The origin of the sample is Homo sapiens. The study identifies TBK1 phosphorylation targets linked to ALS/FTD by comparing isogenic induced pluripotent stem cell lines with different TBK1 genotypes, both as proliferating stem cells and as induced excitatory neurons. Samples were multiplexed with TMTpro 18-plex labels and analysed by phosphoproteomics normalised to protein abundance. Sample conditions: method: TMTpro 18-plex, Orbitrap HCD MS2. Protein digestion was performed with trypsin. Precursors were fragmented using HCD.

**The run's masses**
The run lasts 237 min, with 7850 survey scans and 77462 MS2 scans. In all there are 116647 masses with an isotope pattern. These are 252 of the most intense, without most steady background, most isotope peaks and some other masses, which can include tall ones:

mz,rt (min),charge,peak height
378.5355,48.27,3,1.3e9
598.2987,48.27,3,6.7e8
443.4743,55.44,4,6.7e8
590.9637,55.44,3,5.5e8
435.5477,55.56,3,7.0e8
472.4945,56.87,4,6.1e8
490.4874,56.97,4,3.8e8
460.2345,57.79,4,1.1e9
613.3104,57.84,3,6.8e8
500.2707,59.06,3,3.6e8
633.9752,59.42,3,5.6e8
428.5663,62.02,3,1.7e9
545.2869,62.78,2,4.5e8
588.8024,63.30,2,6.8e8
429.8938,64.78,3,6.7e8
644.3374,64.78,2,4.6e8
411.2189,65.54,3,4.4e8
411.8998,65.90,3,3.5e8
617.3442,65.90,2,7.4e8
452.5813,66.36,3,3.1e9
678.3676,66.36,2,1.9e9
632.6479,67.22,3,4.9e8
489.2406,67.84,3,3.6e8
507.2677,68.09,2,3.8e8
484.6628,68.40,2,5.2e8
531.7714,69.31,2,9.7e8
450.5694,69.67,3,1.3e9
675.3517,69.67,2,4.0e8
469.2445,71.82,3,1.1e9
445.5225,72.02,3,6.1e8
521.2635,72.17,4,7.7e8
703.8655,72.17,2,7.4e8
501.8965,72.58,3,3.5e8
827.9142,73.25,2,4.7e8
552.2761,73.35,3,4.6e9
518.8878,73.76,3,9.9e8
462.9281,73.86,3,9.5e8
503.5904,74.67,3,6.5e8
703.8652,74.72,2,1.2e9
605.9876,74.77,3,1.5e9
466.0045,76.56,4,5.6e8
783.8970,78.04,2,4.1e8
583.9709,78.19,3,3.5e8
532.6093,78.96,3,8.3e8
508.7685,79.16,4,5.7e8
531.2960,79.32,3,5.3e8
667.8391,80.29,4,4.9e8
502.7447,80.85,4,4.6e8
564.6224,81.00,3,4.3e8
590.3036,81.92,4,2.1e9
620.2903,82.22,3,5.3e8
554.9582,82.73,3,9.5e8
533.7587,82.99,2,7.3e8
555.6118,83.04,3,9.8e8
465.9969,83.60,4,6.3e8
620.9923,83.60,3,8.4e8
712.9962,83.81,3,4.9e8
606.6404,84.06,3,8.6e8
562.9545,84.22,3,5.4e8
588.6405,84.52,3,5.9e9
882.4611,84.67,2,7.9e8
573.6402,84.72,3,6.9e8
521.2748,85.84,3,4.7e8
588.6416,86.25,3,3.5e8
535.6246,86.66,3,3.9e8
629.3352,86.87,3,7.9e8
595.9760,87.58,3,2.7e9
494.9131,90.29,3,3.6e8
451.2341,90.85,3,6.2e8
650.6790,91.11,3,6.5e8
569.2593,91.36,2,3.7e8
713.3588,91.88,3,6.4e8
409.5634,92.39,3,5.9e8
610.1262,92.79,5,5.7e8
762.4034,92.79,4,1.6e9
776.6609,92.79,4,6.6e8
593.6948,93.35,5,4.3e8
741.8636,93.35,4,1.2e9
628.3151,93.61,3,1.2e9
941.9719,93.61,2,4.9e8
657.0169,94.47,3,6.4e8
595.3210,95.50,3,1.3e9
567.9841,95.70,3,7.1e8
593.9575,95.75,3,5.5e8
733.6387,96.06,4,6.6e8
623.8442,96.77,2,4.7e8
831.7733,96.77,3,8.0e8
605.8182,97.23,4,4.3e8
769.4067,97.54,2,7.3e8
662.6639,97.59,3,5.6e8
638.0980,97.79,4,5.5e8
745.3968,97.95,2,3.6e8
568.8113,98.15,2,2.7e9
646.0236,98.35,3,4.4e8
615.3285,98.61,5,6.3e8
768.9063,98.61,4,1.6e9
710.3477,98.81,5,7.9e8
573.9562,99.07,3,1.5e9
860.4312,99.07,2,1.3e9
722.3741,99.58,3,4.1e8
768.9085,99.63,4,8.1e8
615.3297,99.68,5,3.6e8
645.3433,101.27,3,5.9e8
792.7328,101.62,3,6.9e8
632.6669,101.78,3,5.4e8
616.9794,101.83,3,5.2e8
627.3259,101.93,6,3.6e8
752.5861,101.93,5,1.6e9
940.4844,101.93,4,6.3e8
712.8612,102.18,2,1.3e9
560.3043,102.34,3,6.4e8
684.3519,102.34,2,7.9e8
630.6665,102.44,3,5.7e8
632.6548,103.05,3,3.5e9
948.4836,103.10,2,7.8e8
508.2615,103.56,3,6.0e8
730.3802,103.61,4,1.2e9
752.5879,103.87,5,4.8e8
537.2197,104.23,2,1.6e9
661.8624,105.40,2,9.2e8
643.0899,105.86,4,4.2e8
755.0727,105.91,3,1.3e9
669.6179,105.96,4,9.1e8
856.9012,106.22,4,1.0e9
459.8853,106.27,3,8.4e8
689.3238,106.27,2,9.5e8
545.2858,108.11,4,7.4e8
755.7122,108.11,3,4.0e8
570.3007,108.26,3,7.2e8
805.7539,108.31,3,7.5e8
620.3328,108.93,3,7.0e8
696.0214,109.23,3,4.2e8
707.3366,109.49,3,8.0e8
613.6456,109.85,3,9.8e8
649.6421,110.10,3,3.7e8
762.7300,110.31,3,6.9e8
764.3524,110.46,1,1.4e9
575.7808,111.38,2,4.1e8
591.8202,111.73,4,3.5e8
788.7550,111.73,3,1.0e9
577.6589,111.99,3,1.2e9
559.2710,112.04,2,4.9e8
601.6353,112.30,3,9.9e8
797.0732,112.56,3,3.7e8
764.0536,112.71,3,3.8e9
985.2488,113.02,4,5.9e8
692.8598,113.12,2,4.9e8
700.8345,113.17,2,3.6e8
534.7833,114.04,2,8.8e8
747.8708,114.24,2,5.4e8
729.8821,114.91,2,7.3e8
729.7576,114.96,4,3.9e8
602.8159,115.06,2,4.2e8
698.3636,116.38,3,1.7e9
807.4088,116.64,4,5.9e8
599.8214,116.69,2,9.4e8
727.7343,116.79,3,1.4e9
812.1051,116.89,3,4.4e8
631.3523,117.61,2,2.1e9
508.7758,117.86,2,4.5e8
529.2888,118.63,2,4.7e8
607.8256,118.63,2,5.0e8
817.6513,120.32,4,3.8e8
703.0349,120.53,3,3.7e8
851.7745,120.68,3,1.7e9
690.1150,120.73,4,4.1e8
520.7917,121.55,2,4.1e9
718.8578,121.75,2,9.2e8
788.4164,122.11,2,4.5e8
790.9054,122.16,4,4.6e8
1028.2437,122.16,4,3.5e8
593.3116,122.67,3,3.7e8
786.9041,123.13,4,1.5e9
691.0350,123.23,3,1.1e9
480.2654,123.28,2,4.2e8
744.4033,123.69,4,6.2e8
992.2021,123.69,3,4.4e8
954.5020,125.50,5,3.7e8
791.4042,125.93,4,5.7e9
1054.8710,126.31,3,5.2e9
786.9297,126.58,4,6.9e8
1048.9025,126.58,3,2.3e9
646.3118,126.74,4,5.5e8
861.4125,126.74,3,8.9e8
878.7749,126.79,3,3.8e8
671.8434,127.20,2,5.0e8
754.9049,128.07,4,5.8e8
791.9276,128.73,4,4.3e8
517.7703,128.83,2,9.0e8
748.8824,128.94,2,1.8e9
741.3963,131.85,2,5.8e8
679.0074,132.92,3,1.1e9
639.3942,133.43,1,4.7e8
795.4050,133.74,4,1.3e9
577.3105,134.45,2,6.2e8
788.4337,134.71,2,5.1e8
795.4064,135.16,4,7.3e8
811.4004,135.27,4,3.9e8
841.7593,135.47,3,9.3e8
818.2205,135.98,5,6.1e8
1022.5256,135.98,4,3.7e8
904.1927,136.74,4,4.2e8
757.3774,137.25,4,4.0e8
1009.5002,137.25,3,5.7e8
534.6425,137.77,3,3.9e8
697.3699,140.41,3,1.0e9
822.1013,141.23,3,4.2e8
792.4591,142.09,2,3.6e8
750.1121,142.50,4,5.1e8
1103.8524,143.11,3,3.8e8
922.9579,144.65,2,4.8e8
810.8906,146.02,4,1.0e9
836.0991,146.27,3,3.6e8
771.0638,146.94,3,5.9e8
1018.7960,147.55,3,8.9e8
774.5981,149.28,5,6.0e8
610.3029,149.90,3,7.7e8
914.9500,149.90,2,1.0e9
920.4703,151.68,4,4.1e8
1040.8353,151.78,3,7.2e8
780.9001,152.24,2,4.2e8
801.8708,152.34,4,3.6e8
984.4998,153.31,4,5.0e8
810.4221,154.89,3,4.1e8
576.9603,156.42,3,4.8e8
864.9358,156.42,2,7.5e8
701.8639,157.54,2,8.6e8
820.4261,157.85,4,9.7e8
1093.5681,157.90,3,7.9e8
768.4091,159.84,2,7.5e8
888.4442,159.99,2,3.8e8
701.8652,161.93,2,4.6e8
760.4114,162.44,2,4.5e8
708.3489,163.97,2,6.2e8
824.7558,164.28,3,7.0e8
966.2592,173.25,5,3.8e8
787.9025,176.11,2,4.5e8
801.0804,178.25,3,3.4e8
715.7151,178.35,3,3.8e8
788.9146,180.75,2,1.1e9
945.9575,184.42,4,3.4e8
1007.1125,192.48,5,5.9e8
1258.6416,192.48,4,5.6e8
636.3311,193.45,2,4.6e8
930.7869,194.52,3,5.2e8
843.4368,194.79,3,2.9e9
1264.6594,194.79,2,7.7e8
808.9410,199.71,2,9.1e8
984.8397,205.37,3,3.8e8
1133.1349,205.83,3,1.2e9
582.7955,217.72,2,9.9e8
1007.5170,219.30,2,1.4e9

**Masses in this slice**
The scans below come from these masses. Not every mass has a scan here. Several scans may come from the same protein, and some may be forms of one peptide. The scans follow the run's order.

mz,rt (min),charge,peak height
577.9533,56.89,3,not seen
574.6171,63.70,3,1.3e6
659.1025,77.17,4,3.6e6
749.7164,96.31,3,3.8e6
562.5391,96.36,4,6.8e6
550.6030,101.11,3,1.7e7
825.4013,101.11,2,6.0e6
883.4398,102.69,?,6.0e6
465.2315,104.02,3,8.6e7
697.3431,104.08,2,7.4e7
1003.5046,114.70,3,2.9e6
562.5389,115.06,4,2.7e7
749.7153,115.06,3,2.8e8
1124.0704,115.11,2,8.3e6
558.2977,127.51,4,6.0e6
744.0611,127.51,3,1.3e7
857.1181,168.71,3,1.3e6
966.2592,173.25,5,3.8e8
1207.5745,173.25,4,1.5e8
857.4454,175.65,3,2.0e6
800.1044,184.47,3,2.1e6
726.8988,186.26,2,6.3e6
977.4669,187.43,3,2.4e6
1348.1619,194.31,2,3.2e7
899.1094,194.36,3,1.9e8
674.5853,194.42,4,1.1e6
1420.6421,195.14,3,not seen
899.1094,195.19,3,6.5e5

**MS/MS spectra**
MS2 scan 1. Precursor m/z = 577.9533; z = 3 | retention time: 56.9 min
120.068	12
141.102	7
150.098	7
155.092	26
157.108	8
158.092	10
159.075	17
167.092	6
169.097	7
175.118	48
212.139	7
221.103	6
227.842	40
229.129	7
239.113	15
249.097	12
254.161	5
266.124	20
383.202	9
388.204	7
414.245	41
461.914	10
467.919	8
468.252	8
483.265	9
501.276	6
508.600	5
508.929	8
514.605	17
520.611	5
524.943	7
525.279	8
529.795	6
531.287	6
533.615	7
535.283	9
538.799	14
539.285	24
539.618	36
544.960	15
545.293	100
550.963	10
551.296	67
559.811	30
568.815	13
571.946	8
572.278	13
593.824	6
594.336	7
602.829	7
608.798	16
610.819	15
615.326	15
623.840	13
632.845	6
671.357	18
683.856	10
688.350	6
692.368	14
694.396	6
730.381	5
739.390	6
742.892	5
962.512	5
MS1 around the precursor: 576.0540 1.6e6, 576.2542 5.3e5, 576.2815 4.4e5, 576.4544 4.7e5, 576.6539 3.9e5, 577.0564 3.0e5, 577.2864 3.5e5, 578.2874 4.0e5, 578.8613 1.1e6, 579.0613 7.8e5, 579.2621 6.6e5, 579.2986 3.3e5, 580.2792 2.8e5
Proposed peptide: not identified

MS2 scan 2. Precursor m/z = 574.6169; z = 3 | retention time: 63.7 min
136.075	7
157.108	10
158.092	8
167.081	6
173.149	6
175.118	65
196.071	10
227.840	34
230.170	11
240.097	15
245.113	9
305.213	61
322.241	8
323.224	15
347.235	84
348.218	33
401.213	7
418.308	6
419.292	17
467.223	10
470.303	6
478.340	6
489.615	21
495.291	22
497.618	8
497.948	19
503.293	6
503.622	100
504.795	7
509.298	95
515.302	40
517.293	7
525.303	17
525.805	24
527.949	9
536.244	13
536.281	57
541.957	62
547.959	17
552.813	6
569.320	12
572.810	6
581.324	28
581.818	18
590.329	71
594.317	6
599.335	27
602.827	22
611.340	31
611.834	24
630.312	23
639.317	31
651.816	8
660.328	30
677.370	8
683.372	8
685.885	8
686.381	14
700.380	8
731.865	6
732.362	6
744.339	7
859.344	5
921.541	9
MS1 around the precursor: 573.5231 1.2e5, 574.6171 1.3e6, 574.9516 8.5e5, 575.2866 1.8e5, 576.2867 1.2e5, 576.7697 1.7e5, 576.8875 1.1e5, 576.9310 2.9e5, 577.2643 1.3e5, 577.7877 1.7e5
Proposed peptide: unassigned

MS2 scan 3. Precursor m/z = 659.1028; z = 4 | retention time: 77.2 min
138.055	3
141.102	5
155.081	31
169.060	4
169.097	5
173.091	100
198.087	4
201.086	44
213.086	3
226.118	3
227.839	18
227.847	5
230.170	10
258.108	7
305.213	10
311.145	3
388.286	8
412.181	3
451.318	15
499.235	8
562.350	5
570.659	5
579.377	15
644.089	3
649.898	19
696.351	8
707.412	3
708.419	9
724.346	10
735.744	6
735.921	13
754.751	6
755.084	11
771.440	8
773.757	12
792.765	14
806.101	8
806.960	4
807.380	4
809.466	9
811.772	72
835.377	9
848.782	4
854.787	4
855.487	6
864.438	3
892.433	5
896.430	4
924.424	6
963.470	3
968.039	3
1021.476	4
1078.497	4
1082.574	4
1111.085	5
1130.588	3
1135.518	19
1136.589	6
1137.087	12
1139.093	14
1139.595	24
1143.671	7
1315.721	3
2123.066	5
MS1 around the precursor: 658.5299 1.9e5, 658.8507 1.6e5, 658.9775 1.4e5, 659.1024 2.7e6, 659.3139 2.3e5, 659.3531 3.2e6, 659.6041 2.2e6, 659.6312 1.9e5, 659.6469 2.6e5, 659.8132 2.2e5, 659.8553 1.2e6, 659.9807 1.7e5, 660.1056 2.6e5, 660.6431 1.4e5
Proposed peptide: AEGGGGGGRPGAPAAGDGK(+304.21)TEQK(+304.21) (confident, 99%)
Protein: Heterogeneous nuclear ribonucleoprotein U (HNRNPU, Q00839)
Fragment annotation: int. AP-CO 141.102 | int. PG 155.081 | int. AP 169.097 | a2 173.091 | b2 201.086 | int. PGA 226.118 | b3 258.108 | cleaved tag 305.213 | int. PAAGD 412.181 | y1 451.318 | y2-NH3 562.350 | y11+++ 570.659 | y2 579.377 | y6++ 649.898 | y7++ 707.412 | y3 708.419 | y17+++ 735.744 | y8++ 735.921 | y18+++ 754.751 | y18+++ 13C 755.084 | y9++ 771.440 | y19+++ 773.757 | y20+++ 792.765 | y10++ 806.960 | y4 809.466 | y21+++ 811.772 | b11-H2O 835.377 | y22+++ 854.787 | y11++ 855.487 | a12 896.430 | b12 924.424 | y14++ 968.039 | b13 1021.476

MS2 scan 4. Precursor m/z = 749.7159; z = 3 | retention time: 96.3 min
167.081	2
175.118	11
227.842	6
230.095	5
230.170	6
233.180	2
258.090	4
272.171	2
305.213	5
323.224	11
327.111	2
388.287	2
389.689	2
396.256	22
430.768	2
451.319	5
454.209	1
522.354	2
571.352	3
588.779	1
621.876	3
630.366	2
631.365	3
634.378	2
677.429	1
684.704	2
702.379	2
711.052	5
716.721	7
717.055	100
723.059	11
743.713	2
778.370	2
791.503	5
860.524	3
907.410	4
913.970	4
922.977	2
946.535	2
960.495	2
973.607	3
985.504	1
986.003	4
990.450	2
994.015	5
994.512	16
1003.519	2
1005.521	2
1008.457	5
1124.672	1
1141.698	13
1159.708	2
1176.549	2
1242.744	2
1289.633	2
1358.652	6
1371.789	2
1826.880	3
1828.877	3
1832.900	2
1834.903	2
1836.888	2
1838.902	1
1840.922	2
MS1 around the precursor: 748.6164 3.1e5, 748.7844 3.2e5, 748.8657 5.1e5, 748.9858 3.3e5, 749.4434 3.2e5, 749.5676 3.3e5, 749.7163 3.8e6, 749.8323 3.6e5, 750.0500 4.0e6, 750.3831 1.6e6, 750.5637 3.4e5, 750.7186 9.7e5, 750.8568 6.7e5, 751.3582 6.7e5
Proposed peptide: (+304.21)-PC(+57.02)SEETPAIS(+79.97)PSK(+304.21)R (confident, 99%)
Protein: Isoform 2 of Deoxyuridine 5'-triphosphate nucleotidohydrolase, mitochondrial (DUT, P33316-2)
Fragment annotation: y1 175.118 | cleaved tag 305.213 | y4++ 396.256 | y5-H3PO4++ 430.768 | y8-H3PO4++ 571.352 | y9-H3PO4++ 621.876 | y3-NH3 677.429 | prec-H3PO4+++ 717.055 | prec-H2O+++ 743.713 | b4 778.370 | y4 791.503 | y5-H3PO4 860.524 | b5 907.410 | y6-H3PO4 973.607 | b6-H2O 990.450 | b6 1008.457 | y8-H3PO4 1141.698 | b8 1176.549 | y9-H3PO4 1242.744 | b9 1289.633 | b10-H3PO4 1358.652 | y10-H3PO4 1371.789

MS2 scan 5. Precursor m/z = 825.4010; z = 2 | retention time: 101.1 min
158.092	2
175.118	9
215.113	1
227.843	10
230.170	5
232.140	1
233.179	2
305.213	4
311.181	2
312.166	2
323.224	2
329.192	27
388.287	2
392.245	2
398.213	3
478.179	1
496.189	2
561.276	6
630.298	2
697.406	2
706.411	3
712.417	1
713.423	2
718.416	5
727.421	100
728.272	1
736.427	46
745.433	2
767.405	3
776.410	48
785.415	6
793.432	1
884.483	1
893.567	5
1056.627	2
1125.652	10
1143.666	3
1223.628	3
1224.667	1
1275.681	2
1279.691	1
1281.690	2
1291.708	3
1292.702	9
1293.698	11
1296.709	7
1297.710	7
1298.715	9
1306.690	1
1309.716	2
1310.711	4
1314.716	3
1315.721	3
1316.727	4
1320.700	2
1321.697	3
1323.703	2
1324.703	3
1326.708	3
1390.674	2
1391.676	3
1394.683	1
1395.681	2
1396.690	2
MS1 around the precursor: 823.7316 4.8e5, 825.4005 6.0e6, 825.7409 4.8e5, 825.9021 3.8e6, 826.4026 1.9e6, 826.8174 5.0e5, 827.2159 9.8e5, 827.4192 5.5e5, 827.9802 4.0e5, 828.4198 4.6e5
Proposed peptide: (+304.21)-SK(+304.21)S(+79.97)YS(+79.97)PGR (fairly confident, 95%)
Protein: Calcium homeostasis endoplasmic reticulum protein (CHERP, Q8IWX8)
Fragment annotation: y1-NH3 158.092 | y1 175.118 | y2-NH3 215.113 | y2 232.140 | cleaved tag 305.213 | y3-H2O 311.181 | y3-NH3 312.166 | y3 329.192 | b1 392.245 | y4-H3PO4 398.213 | y4-H2O 478.179 | y4 496.189 | y5-H3PO4 561.276 | y6-H3PO4 728.272 | prec-H3PO4++ 776.410 | b3-H3PO4 893.567 | b4-H3PO4 1056.627 | b5-H3PO4 1223.628

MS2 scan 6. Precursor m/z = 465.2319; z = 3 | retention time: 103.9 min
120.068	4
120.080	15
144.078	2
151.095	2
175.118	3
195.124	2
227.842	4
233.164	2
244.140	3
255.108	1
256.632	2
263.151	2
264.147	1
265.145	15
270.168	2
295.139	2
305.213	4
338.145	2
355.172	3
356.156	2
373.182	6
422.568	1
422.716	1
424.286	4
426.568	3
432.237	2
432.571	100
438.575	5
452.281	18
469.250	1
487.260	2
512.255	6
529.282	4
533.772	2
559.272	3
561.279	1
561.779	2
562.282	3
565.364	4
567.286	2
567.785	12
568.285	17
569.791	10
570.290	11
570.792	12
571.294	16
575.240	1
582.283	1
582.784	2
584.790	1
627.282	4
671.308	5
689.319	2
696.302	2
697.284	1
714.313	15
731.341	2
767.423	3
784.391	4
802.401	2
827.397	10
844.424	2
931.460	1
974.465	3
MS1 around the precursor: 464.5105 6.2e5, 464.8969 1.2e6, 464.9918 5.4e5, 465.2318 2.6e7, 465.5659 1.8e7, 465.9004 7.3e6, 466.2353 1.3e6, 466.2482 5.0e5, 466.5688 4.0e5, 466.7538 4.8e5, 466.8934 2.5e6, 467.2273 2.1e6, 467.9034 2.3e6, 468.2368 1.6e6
Proposed peptide: (+304.21)-FISDRES(+79.97)R (confident, 99%)
Protein: Sodium-coupled neutral amino acid symporter 1 (SLC38A1, Q9H2H9)
Fragment annotation: immonium F 120.080 | y1 175.118 | y2-H3PO4 244.140 | y4-H3PO4++ 265.145 | cleaved tag 305.213 | y3-H3PO4 373.182 | y7-H3PO4++ 422.716 | a1 424.286 | prec-H3PO4+++ 432.571 | b1 452.281 | y4-H3PO4 529.282 | b2 565.364 | y6-H3PO4 731.341 | b4 767.423 | y7-H3PO4 844.424

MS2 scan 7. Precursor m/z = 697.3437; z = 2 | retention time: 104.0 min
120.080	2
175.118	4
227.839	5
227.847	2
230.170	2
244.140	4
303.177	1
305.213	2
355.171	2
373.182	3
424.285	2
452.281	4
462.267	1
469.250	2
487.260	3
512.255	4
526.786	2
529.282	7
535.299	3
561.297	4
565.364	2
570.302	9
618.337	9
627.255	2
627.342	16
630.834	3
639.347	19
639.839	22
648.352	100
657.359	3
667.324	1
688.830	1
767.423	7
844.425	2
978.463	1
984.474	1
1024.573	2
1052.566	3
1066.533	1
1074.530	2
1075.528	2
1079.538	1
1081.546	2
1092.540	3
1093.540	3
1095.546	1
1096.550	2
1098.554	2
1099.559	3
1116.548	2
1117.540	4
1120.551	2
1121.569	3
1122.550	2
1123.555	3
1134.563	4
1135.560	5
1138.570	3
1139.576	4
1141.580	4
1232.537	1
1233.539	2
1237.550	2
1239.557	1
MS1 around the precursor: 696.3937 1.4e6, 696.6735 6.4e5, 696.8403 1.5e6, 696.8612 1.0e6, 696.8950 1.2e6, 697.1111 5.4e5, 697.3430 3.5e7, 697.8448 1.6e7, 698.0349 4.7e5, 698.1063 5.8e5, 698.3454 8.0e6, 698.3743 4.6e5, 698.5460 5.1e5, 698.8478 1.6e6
Same neutral mass as scan 6, in a different charge state and at about the same time. Shared peaks include that scan's b1, b2, b4 and y1.
Proposed peptide: (+304.21)-FISDRES(+79.97)R (confident, 99%)
Protein: Sodium-coupled neutral amino acid symporter 1 (SLC38A1, Q9H2H9)
Fragment annotation: immonium F 120.080 | y1 175.118 | y2-H3PO4 244.140 | cleaved tag 305.213 | y3-H3PO4 373.182 | a1 424.285 | b1 452.281 | b5++ 462.267 | b6++ 526.786 | y4-H3PO4 529.282 | b7-H3PO4++ 561.297 | b2 565.364 | y4 627.255 | prec-H3PO4++ 648.352 | prec-NH3++ 688.830 | b4 767.423 | y7-H3PO4 844.425 | a6 1024.573 | b6 1052.566

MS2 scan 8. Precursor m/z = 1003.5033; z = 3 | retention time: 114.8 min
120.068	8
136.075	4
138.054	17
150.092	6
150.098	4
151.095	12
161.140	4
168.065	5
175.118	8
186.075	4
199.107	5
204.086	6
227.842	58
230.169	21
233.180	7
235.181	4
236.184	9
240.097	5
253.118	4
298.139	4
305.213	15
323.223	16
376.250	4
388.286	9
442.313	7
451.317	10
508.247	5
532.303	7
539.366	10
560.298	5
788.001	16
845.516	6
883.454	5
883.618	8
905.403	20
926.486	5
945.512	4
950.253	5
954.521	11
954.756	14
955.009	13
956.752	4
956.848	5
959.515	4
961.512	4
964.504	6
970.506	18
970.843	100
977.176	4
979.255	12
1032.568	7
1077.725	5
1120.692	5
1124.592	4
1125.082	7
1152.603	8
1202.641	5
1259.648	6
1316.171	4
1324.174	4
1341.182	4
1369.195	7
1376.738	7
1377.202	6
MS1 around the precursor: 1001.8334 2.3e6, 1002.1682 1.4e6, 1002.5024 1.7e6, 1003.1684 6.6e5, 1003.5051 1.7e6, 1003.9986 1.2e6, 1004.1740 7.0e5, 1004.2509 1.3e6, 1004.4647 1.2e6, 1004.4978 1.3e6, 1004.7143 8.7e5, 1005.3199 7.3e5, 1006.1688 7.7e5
Proposed peptide: no peptide assigned

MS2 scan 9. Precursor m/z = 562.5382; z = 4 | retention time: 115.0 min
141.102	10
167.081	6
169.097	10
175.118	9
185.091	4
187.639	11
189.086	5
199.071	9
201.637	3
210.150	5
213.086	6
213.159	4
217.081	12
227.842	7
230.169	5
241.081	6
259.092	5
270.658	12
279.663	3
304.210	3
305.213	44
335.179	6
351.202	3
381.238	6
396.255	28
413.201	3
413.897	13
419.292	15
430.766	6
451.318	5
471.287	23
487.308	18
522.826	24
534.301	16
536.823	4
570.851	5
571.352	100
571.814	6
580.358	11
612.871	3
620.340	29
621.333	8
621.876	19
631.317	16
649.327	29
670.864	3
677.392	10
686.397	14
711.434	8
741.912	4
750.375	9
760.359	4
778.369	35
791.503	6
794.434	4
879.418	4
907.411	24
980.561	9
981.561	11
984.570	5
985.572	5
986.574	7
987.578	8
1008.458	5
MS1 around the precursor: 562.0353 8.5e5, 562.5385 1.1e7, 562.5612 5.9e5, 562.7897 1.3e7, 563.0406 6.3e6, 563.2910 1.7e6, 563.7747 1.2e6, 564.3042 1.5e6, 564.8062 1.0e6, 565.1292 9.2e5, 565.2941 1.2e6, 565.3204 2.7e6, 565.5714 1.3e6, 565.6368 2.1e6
The same neutral mass as scan 4, at another charge, but 19 min later. The peaks in common include scan 4's b4, b5, b6, y1, y4 and y4++.
Proposed peptide: (+304.21)-PC(+57.02)SEETPAIS(+79.97)PSK(+304.21)R (confident, 99%)
Protein: Isoform 2 of Deoxyuridine 5'-triphosphate nucleotidohydrolase, mitochondrial (DUT, P33316-2)
Fragment annotation: int. PA-CO 141.102 | int. PS-H2O 167.081 | int. PA 169.097 | y1 175.118 | int. PS 185.091 | int. SE-CO 189.086 | int. SE-H2O 199.071 | int. SE 217.081 | int. EE-H2O 241.081 | int. EE 259.092 | y2++ 304.210 | cleaved tag 305.213 | y4++ 396.255 | y8+++ 413.897 | y5-H3PO4++ 430.766 | y6-H3PO4++ 487.308 | y7-H3PO4++ 522.826 | a2 534.301 | y8-H3PO4++ 571.352 | y7++ 571.814 | y8++ 620.340 | a3 621.333 | y9-H3PO4++ 621.876 | b3-H2O 631.317 | b3 649.327 | y9++ 670.864 | y10-H3PO4++ 686.397 | a4 750.375 | b4-H2O 760.359 | b4 778.369 | y4 791.503 | y12-H3PO4++ 794.434 | a5 879.418 | b5 907.411 | b6 1008.458

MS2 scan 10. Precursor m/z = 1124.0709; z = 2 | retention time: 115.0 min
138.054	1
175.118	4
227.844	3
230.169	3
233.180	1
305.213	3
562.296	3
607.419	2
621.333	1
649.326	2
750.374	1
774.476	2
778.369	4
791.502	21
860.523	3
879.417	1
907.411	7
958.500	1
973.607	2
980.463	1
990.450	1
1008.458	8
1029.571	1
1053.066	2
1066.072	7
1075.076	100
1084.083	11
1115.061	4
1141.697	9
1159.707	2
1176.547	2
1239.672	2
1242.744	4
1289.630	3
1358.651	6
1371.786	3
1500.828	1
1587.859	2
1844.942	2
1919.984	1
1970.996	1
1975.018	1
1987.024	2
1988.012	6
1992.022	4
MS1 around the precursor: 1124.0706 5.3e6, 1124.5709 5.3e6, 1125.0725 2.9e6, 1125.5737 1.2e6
Same neutral mass as scan 4, in a different charge state, but 19 min later. The peaks in common include scan 4's b4, b5, b6, b8, b9, y1 and y4.
Proposed peptide: (+304.21)-PC(+57.02)SEETPAIS(+79.97)PSK(+304.21)R (confident, 99%)
Protein: Isoform 2 of Deoxyuridine 5'-triphosphate nucleotidohydrolase, mitochondrial (DUT, P33316-2)
Fragment annotation: y1 175.118 | cleaved tag 305.213 | b2 562.296 | y2 607.419 | a3 621.333 | b3 649.326 | a4 750.374 | y4-NH3 774.476 | b4 778.369 | y4 791.502 | y5-H3PO4 860.523 | a5 879.417 | b5 907.411 | y5 958.500 | y6-H3PO4 973.607 | a6 980.463 | b6-H2O 990.450 | b6 1008.458 | prec-H3PO4++ 1075.076 | prec-H2O++ 1115.061 | y8-H3PO4 1141.697 | b8 1176.547 | y8 1239.672 | y9-H3PO4 1242.744 | b9 1289.630 | b10-H3PO4 1358.651 | y10-H3PO4 1371.786 | y11-H3PO4 1500.828 | y12-H3PO4 1587.859

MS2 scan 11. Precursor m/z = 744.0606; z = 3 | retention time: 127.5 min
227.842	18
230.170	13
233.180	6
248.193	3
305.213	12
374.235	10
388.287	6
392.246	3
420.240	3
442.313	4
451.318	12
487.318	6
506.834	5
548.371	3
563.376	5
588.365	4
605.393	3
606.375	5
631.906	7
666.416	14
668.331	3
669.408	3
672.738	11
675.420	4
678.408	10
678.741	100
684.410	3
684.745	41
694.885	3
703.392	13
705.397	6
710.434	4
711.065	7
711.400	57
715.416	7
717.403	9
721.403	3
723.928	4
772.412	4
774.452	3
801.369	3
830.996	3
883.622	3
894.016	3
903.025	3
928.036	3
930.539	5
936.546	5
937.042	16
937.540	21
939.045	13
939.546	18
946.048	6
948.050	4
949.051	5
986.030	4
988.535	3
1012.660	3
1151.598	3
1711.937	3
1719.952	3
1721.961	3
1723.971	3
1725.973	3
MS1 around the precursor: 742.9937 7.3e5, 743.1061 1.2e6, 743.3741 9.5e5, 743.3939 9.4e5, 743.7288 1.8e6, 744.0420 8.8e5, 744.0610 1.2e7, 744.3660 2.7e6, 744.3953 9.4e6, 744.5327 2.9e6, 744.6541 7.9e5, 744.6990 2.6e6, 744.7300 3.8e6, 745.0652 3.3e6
Proposed peptide: (+304.21)-SLT(+79.97)N(+0.98)S(+79.97)HLEK(+304.21)K(+304.21) (fairly confident, 90%)
Protein: Sodium-coupled neutral amino acid symporter 1 (SLC38A1, Q9H2H9)
Fragment annotation: cleaved tag 305.213 | b1 392.246 | y2++ 442.313 | y1 451.318 | b2-H2O 487.318 | y3++ 506.834 | y4++ 563.376 | b3-H3PO4 588.365 | y5++ 631.906 | y6-H3PO4++ 666.416 | b3-H2O 668.331 | b4-H3PO4 703.392 | prec-H3PO4+++ 711.400 | y7-H3PO4++ 723.928 | b4 801.369 | y2 883.622 | y3 1012.660

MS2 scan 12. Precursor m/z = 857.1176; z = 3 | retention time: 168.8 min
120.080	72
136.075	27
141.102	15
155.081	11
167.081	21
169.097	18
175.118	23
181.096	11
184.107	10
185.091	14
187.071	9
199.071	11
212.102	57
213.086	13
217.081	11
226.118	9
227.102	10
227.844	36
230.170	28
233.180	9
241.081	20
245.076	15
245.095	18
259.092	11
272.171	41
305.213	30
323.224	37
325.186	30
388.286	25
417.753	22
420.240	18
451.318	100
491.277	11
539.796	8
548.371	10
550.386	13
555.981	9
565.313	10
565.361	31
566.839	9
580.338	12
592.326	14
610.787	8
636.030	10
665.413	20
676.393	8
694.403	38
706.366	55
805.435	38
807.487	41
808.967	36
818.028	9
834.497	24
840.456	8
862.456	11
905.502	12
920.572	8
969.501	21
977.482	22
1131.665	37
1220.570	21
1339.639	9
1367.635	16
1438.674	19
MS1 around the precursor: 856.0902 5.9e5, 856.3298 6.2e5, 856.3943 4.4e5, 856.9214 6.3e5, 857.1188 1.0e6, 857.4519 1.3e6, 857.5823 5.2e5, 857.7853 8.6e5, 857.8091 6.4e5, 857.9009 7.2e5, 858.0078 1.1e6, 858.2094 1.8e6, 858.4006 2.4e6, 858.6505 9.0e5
Proposed peptide: (+304.21)-DATNVGDEGGFAPNILENK(+304.21) (confident, 99%)
Protein: Alpha-enolase (ENO1, P06733)
Fragment annotation: immonium F 120.080 | int. AP-CO 141.102 | int. AP 169.097 | int. PN-CO 184.107 | int. EG 187.071 | int. PN 212.102 | int. DE-CO 217.081 | int. DE 245.076 | cleaved tag 305.213 | int. PNI 325.186 | b1 420.240 | y1 451.318 | b2 491.277 | y2 565.361 | b3 592.326 | y3-H2O 676.393 | y3 694.403 | b4 706.366 | b5 805.435 | y4 807.487 | b6 862.456 | y5 920.572 | b7 977.482 | y7 1131.665 | b10 1220.570 | a11 1339.639 | b11 1367.635 | b12 1438.674

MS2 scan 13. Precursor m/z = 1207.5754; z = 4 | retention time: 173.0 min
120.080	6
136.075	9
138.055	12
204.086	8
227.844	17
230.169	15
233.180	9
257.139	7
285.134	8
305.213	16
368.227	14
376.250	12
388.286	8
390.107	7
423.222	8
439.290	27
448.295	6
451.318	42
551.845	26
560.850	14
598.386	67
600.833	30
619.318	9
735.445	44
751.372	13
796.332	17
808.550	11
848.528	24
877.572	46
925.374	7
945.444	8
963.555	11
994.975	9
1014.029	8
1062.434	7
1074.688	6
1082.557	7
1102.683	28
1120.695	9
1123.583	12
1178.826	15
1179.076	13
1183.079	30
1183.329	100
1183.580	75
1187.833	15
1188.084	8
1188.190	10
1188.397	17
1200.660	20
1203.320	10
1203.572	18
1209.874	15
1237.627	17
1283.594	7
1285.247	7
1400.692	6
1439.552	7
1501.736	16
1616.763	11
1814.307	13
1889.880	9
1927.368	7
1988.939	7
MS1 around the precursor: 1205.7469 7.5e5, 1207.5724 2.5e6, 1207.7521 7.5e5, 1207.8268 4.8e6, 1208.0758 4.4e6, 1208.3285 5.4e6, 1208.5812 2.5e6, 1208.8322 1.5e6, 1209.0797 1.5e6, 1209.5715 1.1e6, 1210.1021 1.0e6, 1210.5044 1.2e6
Proposed peptide: (+304.21)-AK(+304.21)S(+79.97)PQPPVEEEDEHFDDTVVC(+57.02)LDTYNC(+57.02)DLHFK(+304.21) (confident, 99%)
Protein: Heterogeneous nuclear ribonucleoprotein U (HNRNPU, Q00839)
Fragment annotation: immonium F 120.080 | immonium Y 136.075 | int. HF-CO 257.139 | int. HF 285.134 | cleaved tag 305.213 | y3++ 368.227 | b1 376.250 | int. NC(+57.02)D 390.107 | int. PPVE 423.222 | b3-H3PO4++ 439.290 | y1 451.318 | b5-H3PO4++ 551.845 | y2 598.386 | b5++ 600.833 | y7++ 619.318 | y3 735.445 | y9++ 751.372 | b2 808.550 | y4 848.528 | b3-H3PO4 877.572 | y12++ 945.444 | y5 963.555 | y13++ 994.975 | b13-H3PO4++ 1014.029 | b14-H3PO4++ 1082.557 | b5-H3PO4 1102.683 | y6 1123.583 | prec-H3PO4++++ 1183.079 | prec-H3PO4++++ 13C 1183.329 | prec-H3PO4++++ 13C2 1183.580 | b5 1200.660 | prec-NH3++++ 1203.320 | prec-NH3++++ 13C 1203.572 | y27+++ 1209.874 | y7 1237.627 | y18++ 1283.594 | y8 1400.692 | y9 1501.736 | y10 1616.763 | y27++ 1814.307 | y12 1889.880 | y13 1988.939

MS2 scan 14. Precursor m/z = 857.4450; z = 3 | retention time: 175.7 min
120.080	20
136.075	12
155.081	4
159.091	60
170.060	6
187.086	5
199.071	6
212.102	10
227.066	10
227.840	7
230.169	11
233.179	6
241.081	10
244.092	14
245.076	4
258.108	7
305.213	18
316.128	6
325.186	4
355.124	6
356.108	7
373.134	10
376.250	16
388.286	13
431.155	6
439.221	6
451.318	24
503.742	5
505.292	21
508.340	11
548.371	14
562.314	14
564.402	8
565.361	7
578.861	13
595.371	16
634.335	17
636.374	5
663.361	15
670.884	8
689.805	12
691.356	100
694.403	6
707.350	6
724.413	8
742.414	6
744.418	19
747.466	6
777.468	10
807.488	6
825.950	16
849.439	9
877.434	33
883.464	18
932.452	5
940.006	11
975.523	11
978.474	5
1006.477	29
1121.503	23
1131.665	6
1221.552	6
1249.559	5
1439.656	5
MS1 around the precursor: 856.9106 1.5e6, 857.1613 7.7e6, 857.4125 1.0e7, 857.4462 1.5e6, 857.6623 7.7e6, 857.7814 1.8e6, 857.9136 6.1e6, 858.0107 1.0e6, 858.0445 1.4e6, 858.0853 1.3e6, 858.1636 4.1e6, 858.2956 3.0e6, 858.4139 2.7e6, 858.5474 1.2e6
Against scan 12, this peptide measures about 0.98 Da heavier. Recurring here: scan 12's y1, y2, y3, y4 and y7. Moved by the same mass: scan 12's b4 to 707.350, b7 to 978.474, b10 to 1221.552, b12 to 1439.656.
Proposed peptide: (+304.21)-DATN(+0.98)VGDEGGFAPNILENK(+304.21) (fairly confident, 85%)
Protein: Alpha-enolase (ENO1, P06733)
Fragment annotation: immonium F 120.080 | cleaved tag 305.213 | y1 451.318 | y2 565.361 | y3 694.403 | b4 707.350 | y4 807.488 | b7 978.474 | y7 1131.665 | b10 1221.552 | b12 1439.656

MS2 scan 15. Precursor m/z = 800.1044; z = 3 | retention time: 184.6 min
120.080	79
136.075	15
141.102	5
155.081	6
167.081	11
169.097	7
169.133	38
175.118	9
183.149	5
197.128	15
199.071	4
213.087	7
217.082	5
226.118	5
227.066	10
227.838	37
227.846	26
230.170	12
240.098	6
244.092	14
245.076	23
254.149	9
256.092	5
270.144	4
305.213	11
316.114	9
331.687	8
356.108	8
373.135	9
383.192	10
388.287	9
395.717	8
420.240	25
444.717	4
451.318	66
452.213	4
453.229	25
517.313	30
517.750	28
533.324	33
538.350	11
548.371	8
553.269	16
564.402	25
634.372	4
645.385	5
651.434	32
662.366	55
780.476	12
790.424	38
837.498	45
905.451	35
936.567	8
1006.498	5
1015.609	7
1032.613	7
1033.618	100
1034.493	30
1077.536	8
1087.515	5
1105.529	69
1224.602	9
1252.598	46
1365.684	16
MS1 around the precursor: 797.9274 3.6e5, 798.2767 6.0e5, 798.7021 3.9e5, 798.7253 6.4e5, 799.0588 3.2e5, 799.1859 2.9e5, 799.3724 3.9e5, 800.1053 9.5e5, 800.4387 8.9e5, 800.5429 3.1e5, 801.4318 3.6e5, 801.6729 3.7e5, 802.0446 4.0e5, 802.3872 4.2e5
Proposed peptide: (+304.21)-DLEQDEAFIPVGESLK(+304.21) (confident, 99%)
Protein: Bone morphogenetic protein receptor type-1A (BMPR1A, P36894)
Fragment annotation: immonium F 120.080 | int. PV-CO 169.133 | int. PV 197.128 | int. ES-H2O 199.071 | int. ES 217.082 | int. DE-H2O 227.066 | int. QD 244.092 | int. DE 245.076 | int. PVG 254.149 | cleaved tag 305.213 | int. DEA 316.114 | int. EQD 373.135 | int. PVGE 383.192 | b1 420.240 | y1 451.318 | y7++ 517.313 | b2 533.324 | y2 564.402 | a3 634.372 | y3 651.434 | b3 662.366 | y4 780.476 | b4 790.424 | y5 837.498 | b5 905.451 | y6 936.567 | a6 1006.498 | y7-H2O 1015.609 | y7 1033.618 | b6 1034.493 | a7 1077.536 | b7-H2O 1087.515 | b7 1105.529 | a8 1224.602 | b8 1252.598 | b9 1365.684

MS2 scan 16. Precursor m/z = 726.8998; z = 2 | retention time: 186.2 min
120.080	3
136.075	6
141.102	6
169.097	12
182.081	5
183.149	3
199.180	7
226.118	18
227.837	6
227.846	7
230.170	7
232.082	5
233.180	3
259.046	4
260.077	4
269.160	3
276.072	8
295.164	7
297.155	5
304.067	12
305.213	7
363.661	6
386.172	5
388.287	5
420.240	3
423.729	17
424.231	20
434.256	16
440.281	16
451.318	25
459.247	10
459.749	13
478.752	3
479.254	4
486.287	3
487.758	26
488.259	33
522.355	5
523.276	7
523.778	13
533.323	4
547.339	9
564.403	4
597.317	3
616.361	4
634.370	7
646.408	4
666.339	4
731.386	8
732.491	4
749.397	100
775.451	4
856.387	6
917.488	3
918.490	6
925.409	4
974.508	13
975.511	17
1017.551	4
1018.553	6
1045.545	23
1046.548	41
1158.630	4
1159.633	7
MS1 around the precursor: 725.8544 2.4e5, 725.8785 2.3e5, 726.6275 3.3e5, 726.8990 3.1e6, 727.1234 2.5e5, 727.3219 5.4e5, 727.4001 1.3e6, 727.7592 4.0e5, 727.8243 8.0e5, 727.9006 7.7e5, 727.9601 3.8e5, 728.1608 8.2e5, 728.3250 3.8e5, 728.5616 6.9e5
Proposed peptide: (+304.21)-ELSDPAGAIIY (confident, 99%)
Protein: Phosphoribosylformylglycinamidine synthase (PFAS, O15067)
Fragment annotation: immonium Y 136.075 | y1 182.081 | int. PAG 226.118 | y2 295.164 | int. PAGA 297.155 | cleaved tag 305.213 | b1 434.256 | b2 547.339 | b3-H2O 616.361 | b3 634.370 | b4-H2O 731.386 | b4 749.397 | b6 917.488 | b7 974.508 | a8 1017.551 | b8 1045.545 | b9 1158.630

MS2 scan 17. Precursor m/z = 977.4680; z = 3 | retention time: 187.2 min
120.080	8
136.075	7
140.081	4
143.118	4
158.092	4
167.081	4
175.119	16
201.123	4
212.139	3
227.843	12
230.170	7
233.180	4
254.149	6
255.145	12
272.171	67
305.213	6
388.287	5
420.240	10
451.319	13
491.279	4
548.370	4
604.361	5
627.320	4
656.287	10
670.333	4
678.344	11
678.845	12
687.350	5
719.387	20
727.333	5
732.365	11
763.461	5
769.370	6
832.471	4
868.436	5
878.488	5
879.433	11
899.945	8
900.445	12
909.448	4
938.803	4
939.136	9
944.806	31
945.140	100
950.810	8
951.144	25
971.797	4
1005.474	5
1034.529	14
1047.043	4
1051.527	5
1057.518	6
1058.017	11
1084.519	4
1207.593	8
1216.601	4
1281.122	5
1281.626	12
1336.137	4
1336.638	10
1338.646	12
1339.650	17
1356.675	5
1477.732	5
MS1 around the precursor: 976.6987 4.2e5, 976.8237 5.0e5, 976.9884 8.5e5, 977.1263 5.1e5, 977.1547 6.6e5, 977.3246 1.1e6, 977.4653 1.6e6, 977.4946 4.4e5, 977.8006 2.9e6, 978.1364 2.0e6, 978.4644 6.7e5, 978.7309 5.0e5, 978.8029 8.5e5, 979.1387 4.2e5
Proposed peptide: (+304.21)-DALDLSDINSEPPRGS(+79.97)FPSFEPR (confident, 98%)
Protein: Membrane-associated tyrosine- and threonine-specific cdc2-inhibitory kinase (PKMYT1, Q99640)
Fragment annotation: immonium F 120.080 | y1-NH3 158.092 | y1 175.119 | int. LS 201.123 | y2-NH3 255.145 | y2 272.171 | cleaved tag 305.213 | b1 420.240 | b2 491.279 | b3 604.361 | y12-H3PO4++ 678.344 | y12-H3PO4++ 13C 678.845 | b4 719.387 | y12++ 727.333 | y6 732.365 | b5 832.471 | y7 879.433 | y16-H3PO4++ 899.945 | y16-H3PO4++ 13C 900.445 | prec-H3PO4+++ 944.806 | prec-H3PO4+++ 13C 945.140 | prec-NH3+++ 971.797 | y9-H3PO4 1005.474 | b7 1034.529 | y19-H3PO4++ 1057.518 | y19-H3PO4++ 13C 1058.017 | b20-H3PO4++ 1216.601 | b21-H3PO4++ 1281.122 | b21-H3PO4++ 13C 1281.626 | b11 1477.732

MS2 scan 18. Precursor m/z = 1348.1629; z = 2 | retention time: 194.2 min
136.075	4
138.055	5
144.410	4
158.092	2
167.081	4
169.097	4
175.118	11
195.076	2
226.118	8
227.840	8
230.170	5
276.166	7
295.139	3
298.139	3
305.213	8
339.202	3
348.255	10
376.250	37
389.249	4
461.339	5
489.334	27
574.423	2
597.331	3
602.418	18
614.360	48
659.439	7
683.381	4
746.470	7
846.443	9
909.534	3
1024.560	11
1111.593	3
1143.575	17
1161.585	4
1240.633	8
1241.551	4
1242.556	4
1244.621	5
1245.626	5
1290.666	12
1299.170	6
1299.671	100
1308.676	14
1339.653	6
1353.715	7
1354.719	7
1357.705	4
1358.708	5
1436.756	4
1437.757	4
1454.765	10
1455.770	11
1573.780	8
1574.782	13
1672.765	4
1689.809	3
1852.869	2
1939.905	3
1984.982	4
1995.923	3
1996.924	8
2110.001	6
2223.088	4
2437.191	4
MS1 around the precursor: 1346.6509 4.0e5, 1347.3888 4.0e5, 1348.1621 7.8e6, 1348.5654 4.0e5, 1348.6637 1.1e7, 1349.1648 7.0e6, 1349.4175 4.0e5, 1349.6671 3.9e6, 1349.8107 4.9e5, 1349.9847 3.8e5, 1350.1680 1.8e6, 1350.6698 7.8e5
Proposed peptide: (+304.21)-AILGSYDSELTPAEYS(+79.97)PQLTR (confident, 99%)
Protein: Mitotic spindle assembly checkpoint protein MAD1 (MAD1L1, Q9Y6D9)
Fragment annotation: immonium Y 136.075 | y1-NH3 158.092 | int. PA 169.097 | y1 175.118 | int. PQ 226.118 | y2 276.166 | int. PAE 298.139 | cleaved tag 305.213 | int. PQL 339.202 | a1 348.255 | b1 376.250 | y3 389.249 | a2 461.339 | b2 489.334 | a3 574.423 | y5-NH3 597.331 | b3 602.418 | y5 614.360 | b4 659.439 | y6-H3PO4 683.381 | b5 746.470 | y7-H3PO4 846.443 | b6 909.534 | b7 1024.560 | b8 1111.593 | y10-H3PO4 1143.575 | b9 1240.633 | y10 1241.551 | y10 13C 1242.556 | y11-H3PO4 1244.621 | y11-H3PO4 13C 1245.626 | prec-H3PO4++ 1299.170 | prec-NH3++ 1339.653 | b10 1353.715 | b10 13C 1354.719 | y12-H3PO4 1357.705 | y12-H3PO4 13C 1358.708 | b11-H2O 1436.756 | b11-H2O 13C 1437.757 | b11 1454.765 | b11 13C 1455.770 | y14-H3PO4 1573.780 | y14-H3PO4 13C 1574.782 | y18-H3PO4 1995.923

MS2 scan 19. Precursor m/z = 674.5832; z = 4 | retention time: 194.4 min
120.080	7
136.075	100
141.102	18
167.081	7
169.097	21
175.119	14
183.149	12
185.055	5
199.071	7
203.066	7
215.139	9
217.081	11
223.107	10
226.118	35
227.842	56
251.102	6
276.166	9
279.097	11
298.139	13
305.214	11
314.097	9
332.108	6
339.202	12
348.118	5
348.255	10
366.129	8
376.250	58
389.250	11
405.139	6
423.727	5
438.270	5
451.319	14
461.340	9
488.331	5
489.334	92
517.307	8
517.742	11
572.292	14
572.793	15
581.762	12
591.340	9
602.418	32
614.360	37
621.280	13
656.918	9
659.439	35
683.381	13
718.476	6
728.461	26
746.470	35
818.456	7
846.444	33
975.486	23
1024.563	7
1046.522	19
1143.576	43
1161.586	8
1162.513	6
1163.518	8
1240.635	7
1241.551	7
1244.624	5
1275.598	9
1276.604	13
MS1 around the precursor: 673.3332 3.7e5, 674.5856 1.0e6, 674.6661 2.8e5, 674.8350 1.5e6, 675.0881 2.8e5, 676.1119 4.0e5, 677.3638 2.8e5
The same neutral mass as scan 18, at another charge and at about the same time. Recurring here: that scan's b5, b7, b9, y1, y2, y3, y5 and y10.
Proposed peptide: (+304.21)-AILGSYDSELTPAEYS(+79.97)PQLTR (confident, 99%)
Protein: Mitotic spindle assembly checkpoint protein MAD1 (MAD1L1, Q9Y6D9)
Fragment annotation: immonium Y 136.075 | int. PA-CO 141.102 | int. PA 169.097 | y1 175.119 | int. DS-H2O 185.055 | int. SE-H2O 199.071 | int. DS 203.066 | int. LT 215.139 | int. SE 217.081 | int. SY-CO 223.107 | int. PQ 226.118 | int. SY 251.102 | y2 276.166 | int. YD 279.097 | int. PAE 298.139 | cleaved tag 305.214 | int. DSE-H2O 314.097 | int. DSE 332.108 | int. PQL 339.202 | int. SYD-H2O 348.118 | a1 348.255 | int. SYD 366.129 | b1 376.250 | y3 389.250 | y7-H3PO4++ 423.727 | a2 461.340 | b2 489.334 | y4 517.307 | y10-H3PO4++ 572.292 | y10-H3PO4++ 13C 572.793 | b3 602.418 | y5 614.360 | y10++ 621.280 | b4 659.439 | y6-H3PO4 683.381 | a5 718.476 | b5-H2O 728.461 | b5 746.470 | y7-H3PO4 846.444 | y8-H3PO4 975.486 | b7 1024.563 | y9-H3PO4 1046.522 | y10-H3PO4 1143.576 | b9 1240.635 | y10 1241.551 | y11-H3PO4 1244.624

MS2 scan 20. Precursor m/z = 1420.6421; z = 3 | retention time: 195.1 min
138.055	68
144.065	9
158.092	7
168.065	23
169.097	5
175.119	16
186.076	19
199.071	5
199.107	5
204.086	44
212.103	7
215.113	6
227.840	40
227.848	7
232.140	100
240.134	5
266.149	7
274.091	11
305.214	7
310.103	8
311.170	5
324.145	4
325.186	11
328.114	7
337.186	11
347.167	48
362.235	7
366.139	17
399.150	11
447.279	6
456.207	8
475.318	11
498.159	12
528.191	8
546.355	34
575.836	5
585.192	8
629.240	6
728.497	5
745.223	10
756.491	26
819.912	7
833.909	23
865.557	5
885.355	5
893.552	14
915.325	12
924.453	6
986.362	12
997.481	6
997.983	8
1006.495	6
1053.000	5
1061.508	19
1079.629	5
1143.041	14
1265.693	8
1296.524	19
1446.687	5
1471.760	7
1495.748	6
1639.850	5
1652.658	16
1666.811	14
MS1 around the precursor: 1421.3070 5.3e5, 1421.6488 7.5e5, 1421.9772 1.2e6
Proposed peptide: (+304.21)-GLAPLHWADDDGNPTEQYPLNPNGSPGGVAGIC(+57.02)SC(+47.98)DGR (fairly confident, 90%)
Protein: Phosphoribosylformylglycinamidine synthase (PFAS, O15067)
Fragment annotation: y1-NH3 158.092 | int. AP 169.097 | y1 175.119 | int. PT 199.107 | int. NP 212.103 | y2-NH3 215.113 | y2 232.140 | cleaved tag 305.214 | int. PGGV 311.170 | int. HW 324.145 | int. PLN 325.186 | y3 347.167 | b1 362.235 | b6++ 447.279 | int. PTEQ 456.207 | b2 475.318 | y4 498.159 | b3 546.355 | b8++ 575.836 | y5 585.192 | a5 728.497 | y6 745.223 | b5 756.491 | b13++ 833.909 | a6 865.557 | b6 893.552 | y8 915.325 | b15-NH3++ 924.453 | y9 986.362 | b16++ 997.481 | b16++ 13C 997.983 | b17-NH3++ 1053.000 | b17++ 1061.508 | b7 1079.629 | b18++ 1143.041 | b9 1265.693 | y13 1296.524 | b11 1495.748 | b13 1666.811

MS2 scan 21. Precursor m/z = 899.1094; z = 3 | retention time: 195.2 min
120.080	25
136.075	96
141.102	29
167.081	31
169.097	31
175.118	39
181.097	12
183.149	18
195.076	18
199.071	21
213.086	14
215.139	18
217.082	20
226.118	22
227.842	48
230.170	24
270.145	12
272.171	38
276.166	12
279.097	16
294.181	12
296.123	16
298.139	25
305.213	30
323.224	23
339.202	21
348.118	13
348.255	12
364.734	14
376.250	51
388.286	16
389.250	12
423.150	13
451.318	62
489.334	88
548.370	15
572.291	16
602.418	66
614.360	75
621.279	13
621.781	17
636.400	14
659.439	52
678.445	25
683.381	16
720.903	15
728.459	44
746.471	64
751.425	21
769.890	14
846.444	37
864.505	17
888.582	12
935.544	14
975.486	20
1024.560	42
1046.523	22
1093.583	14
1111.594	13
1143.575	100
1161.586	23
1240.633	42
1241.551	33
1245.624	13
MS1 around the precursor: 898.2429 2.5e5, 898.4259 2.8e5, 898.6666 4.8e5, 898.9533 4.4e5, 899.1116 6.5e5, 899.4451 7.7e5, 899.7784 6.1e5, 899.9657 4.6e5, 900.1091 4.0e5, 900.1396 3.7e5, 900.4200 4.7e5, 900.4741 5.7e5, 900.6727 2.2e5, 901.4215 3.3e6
The same neutral mass as scan 19, at another charge. Recurring here: that scan's b7, b9, y1, y2, y3, y5, y10 and y10++.
Proposed peptide: (+304.21)-AILGSYDSELTPAEYS(+79.97)PQLTR (confident, 99%)
Protein: Mitotic spindle assembly checkpoint protein MAD1 (MAD1L1, Q9Y6D9)
Fragment annotation: immonium Y 136.075 | int. PA-CO 141.102 | int. PA 169.097 | y1 175.118 | int. SE-H2O 199.071 | int. LT 215.139 | int. SE 217.082 | int. PQ 226.118 | int. TPA 270.145 | y2 276.166 | int. YD 279.097 | int. PAE 298.139 | cleaved tag 305.213 | int. PQL 339.202 | a1 348.255 | b1 376.250 | y3 389.250 | int. GSYD 423.150 | b2 489.334 | y10-H3PO4++ 572.291 | b3 602.418 | y5 614.360 | y10++ 621.279 | y10++ 13C 621.781 | b4 659.439 | y6-H3PO4 683.381 | b5-H2O 728.459 | b5 746.471 | y7-H3PO4 846.444 | y8-H3PO4 975.486 | b7 1024.560 | y9-H3PO4 1046.523 | b8-H2O 1093.583 | b8 1111.594 | y10-H3PO4 1143.575 | b9 1240.633 | y10 1241.551

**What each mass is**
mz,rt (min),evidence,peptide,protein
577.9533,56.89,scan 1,unlabelled,-
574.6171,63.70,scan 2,unlabelled,-
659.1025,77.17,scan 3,AEGGGGGGRPGAPAAGDGK(+304.21)TEQK(+304.21),HNRNPU
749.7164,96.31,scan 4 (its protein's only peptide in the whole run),(+304.21)-PC(+57.02)SEETPAIS(+79.97)PSK(+304.21)R,DUT (rests on one peptide)
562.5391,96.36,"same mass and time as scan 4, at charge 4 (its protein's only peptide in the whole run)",(+304.21)-PC(+57.02)SEETPAIS(+79.97)PSK(+304.21)R,DUT (rests on one peptide)
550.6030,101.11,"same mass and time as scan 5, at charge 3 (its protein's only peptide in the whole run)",(+304.21)-SK(+304.21)S(+79.97)YS(+79.97)PGR,CHERP (rests on one peptide)
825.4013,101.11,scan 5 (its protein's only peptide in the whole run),(+304.21)-SK(+304.21)S(+79.97)YS(+79.97)PGR,CHERP (rests on one peptide)
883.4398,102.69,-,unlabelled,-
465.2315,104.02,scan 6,(+304.21)-FISDRES(+79.97)R,SLC38A1
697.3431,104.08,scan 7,(+304.21)-FISDRES(+79.97)R,SLC38A1
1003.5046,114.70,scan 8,unlabelled,-
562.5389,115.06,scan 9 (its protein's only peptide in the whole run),(+304.21)-PC(+57.02)SEETPAIS(+79.97)PSK(+304.21)R,DUT (rests on one peptide)
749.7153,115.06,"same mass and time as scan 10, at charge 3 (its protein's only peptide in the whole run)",(+304.21)-PC(+57.02)SEETPAIS(+79.97)PSK(+304.21)R,DUT (rests on one peptide)
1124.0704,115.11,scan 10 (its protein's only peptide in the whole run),(+304.21)-PC(+57.02)SEETPAIS(+79.97)PSK(+304.21)R,DUT (rests on one peptide)
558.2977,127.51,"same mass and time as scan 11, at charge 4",(+304.21)-SLT(+79.97)N(+0.98)S(+79.97)HLEK(+304.21)K(+304.21),SLC38A1
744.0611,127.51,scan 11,(+304.21)-SLT(+79.97)N(+0.98)S(+79.97)HLEK(+304.21)K(+304.21),SLC38A1
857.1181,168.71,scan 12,(+304.21)-DATNVGDEGGFAPNILENK(+304.21),ENO1
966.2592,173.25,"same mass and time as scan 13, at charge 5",(+304.21)-AK(+304.21)S(+79.97)PQPPVEEEDEHFDDTVVC(+57.02)LDTYNC(+57.02)DLHFK(+304.21),HNRNPU
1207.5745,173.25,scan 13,(+304.21)-AK(+304.21)S(+79.97)PQPPVEEEDEHFDDTVVC(+57.02)LDTYNC(+57.02)DLHFK(+304.21),HNRNPU
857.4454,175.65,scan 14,(+304.21)-DATN(+0.98)VGDEGGFAPNILENK(+304.21),ENO1
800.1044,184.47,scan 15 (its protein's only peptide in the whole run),(+304.21)-DLEQDEAFIPVGESLK(+304.21),BMPR1A (rests on one peptide)
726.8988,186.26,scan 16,(+304.21)-ELSDPAGAIIY,PFAS
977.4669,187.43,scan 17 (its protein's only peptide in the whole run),(+304.21)-DALDLSDINSEPPRGS(+79.97)FPSFEPR,PKMYT1 (rests on one peptide)
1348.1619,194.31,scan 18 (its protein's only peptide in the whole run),(+304.21)-AILGSYDSELTPAEYS(+79.97)PQLTR,MAD1L1 (rests on one peptide)
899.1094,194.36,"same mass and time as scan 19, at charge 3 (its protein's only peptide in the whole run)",(+304.21)-AILGSYDSELTPAEYS(+79.97)PQLTR,MAD1L1 (rests on one peptide)
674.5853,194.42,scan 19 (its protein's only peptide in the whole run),(+304.21)-AILGSYDSELTPAEYS(+79.97)PQLTR,MAD1L1 (rests on one peptide)
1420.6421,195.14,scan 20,(+304.21)-GLAPLHWADDDGNPTEQYPLNPNGSPGGVAGIC(+57.02)SC(+47.98)DGR,PFAS
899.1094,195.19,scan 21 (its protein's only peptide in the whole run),(+304.21)-AILGSYDSELTPAEYS(+79.97)PQLTR,MAD1L1 (rests on one peptide)

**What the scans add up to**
- Scans 3 and 13: 2 peptides of Heterogeneous nuclear ribonucleoprotein U (HNRNPU, Q00839). These scans cover residues 216-238 and 269-300 of its 825 residues.
- Scans 6, 7 and 11: 2 peptides of Sodium-coupled neutral amino acid symporter 1 (SLC38A1, Q9H2H9). These scans cover residues 43-50 and 52-61 of its 487 residues.
- Scans 16 and 20: 2 peptides of Phosphoribosylformylglycinamidine synthase (PFAS, O15067). These scans cover residues 528-538 and 1253-1290 of its 1338 residues.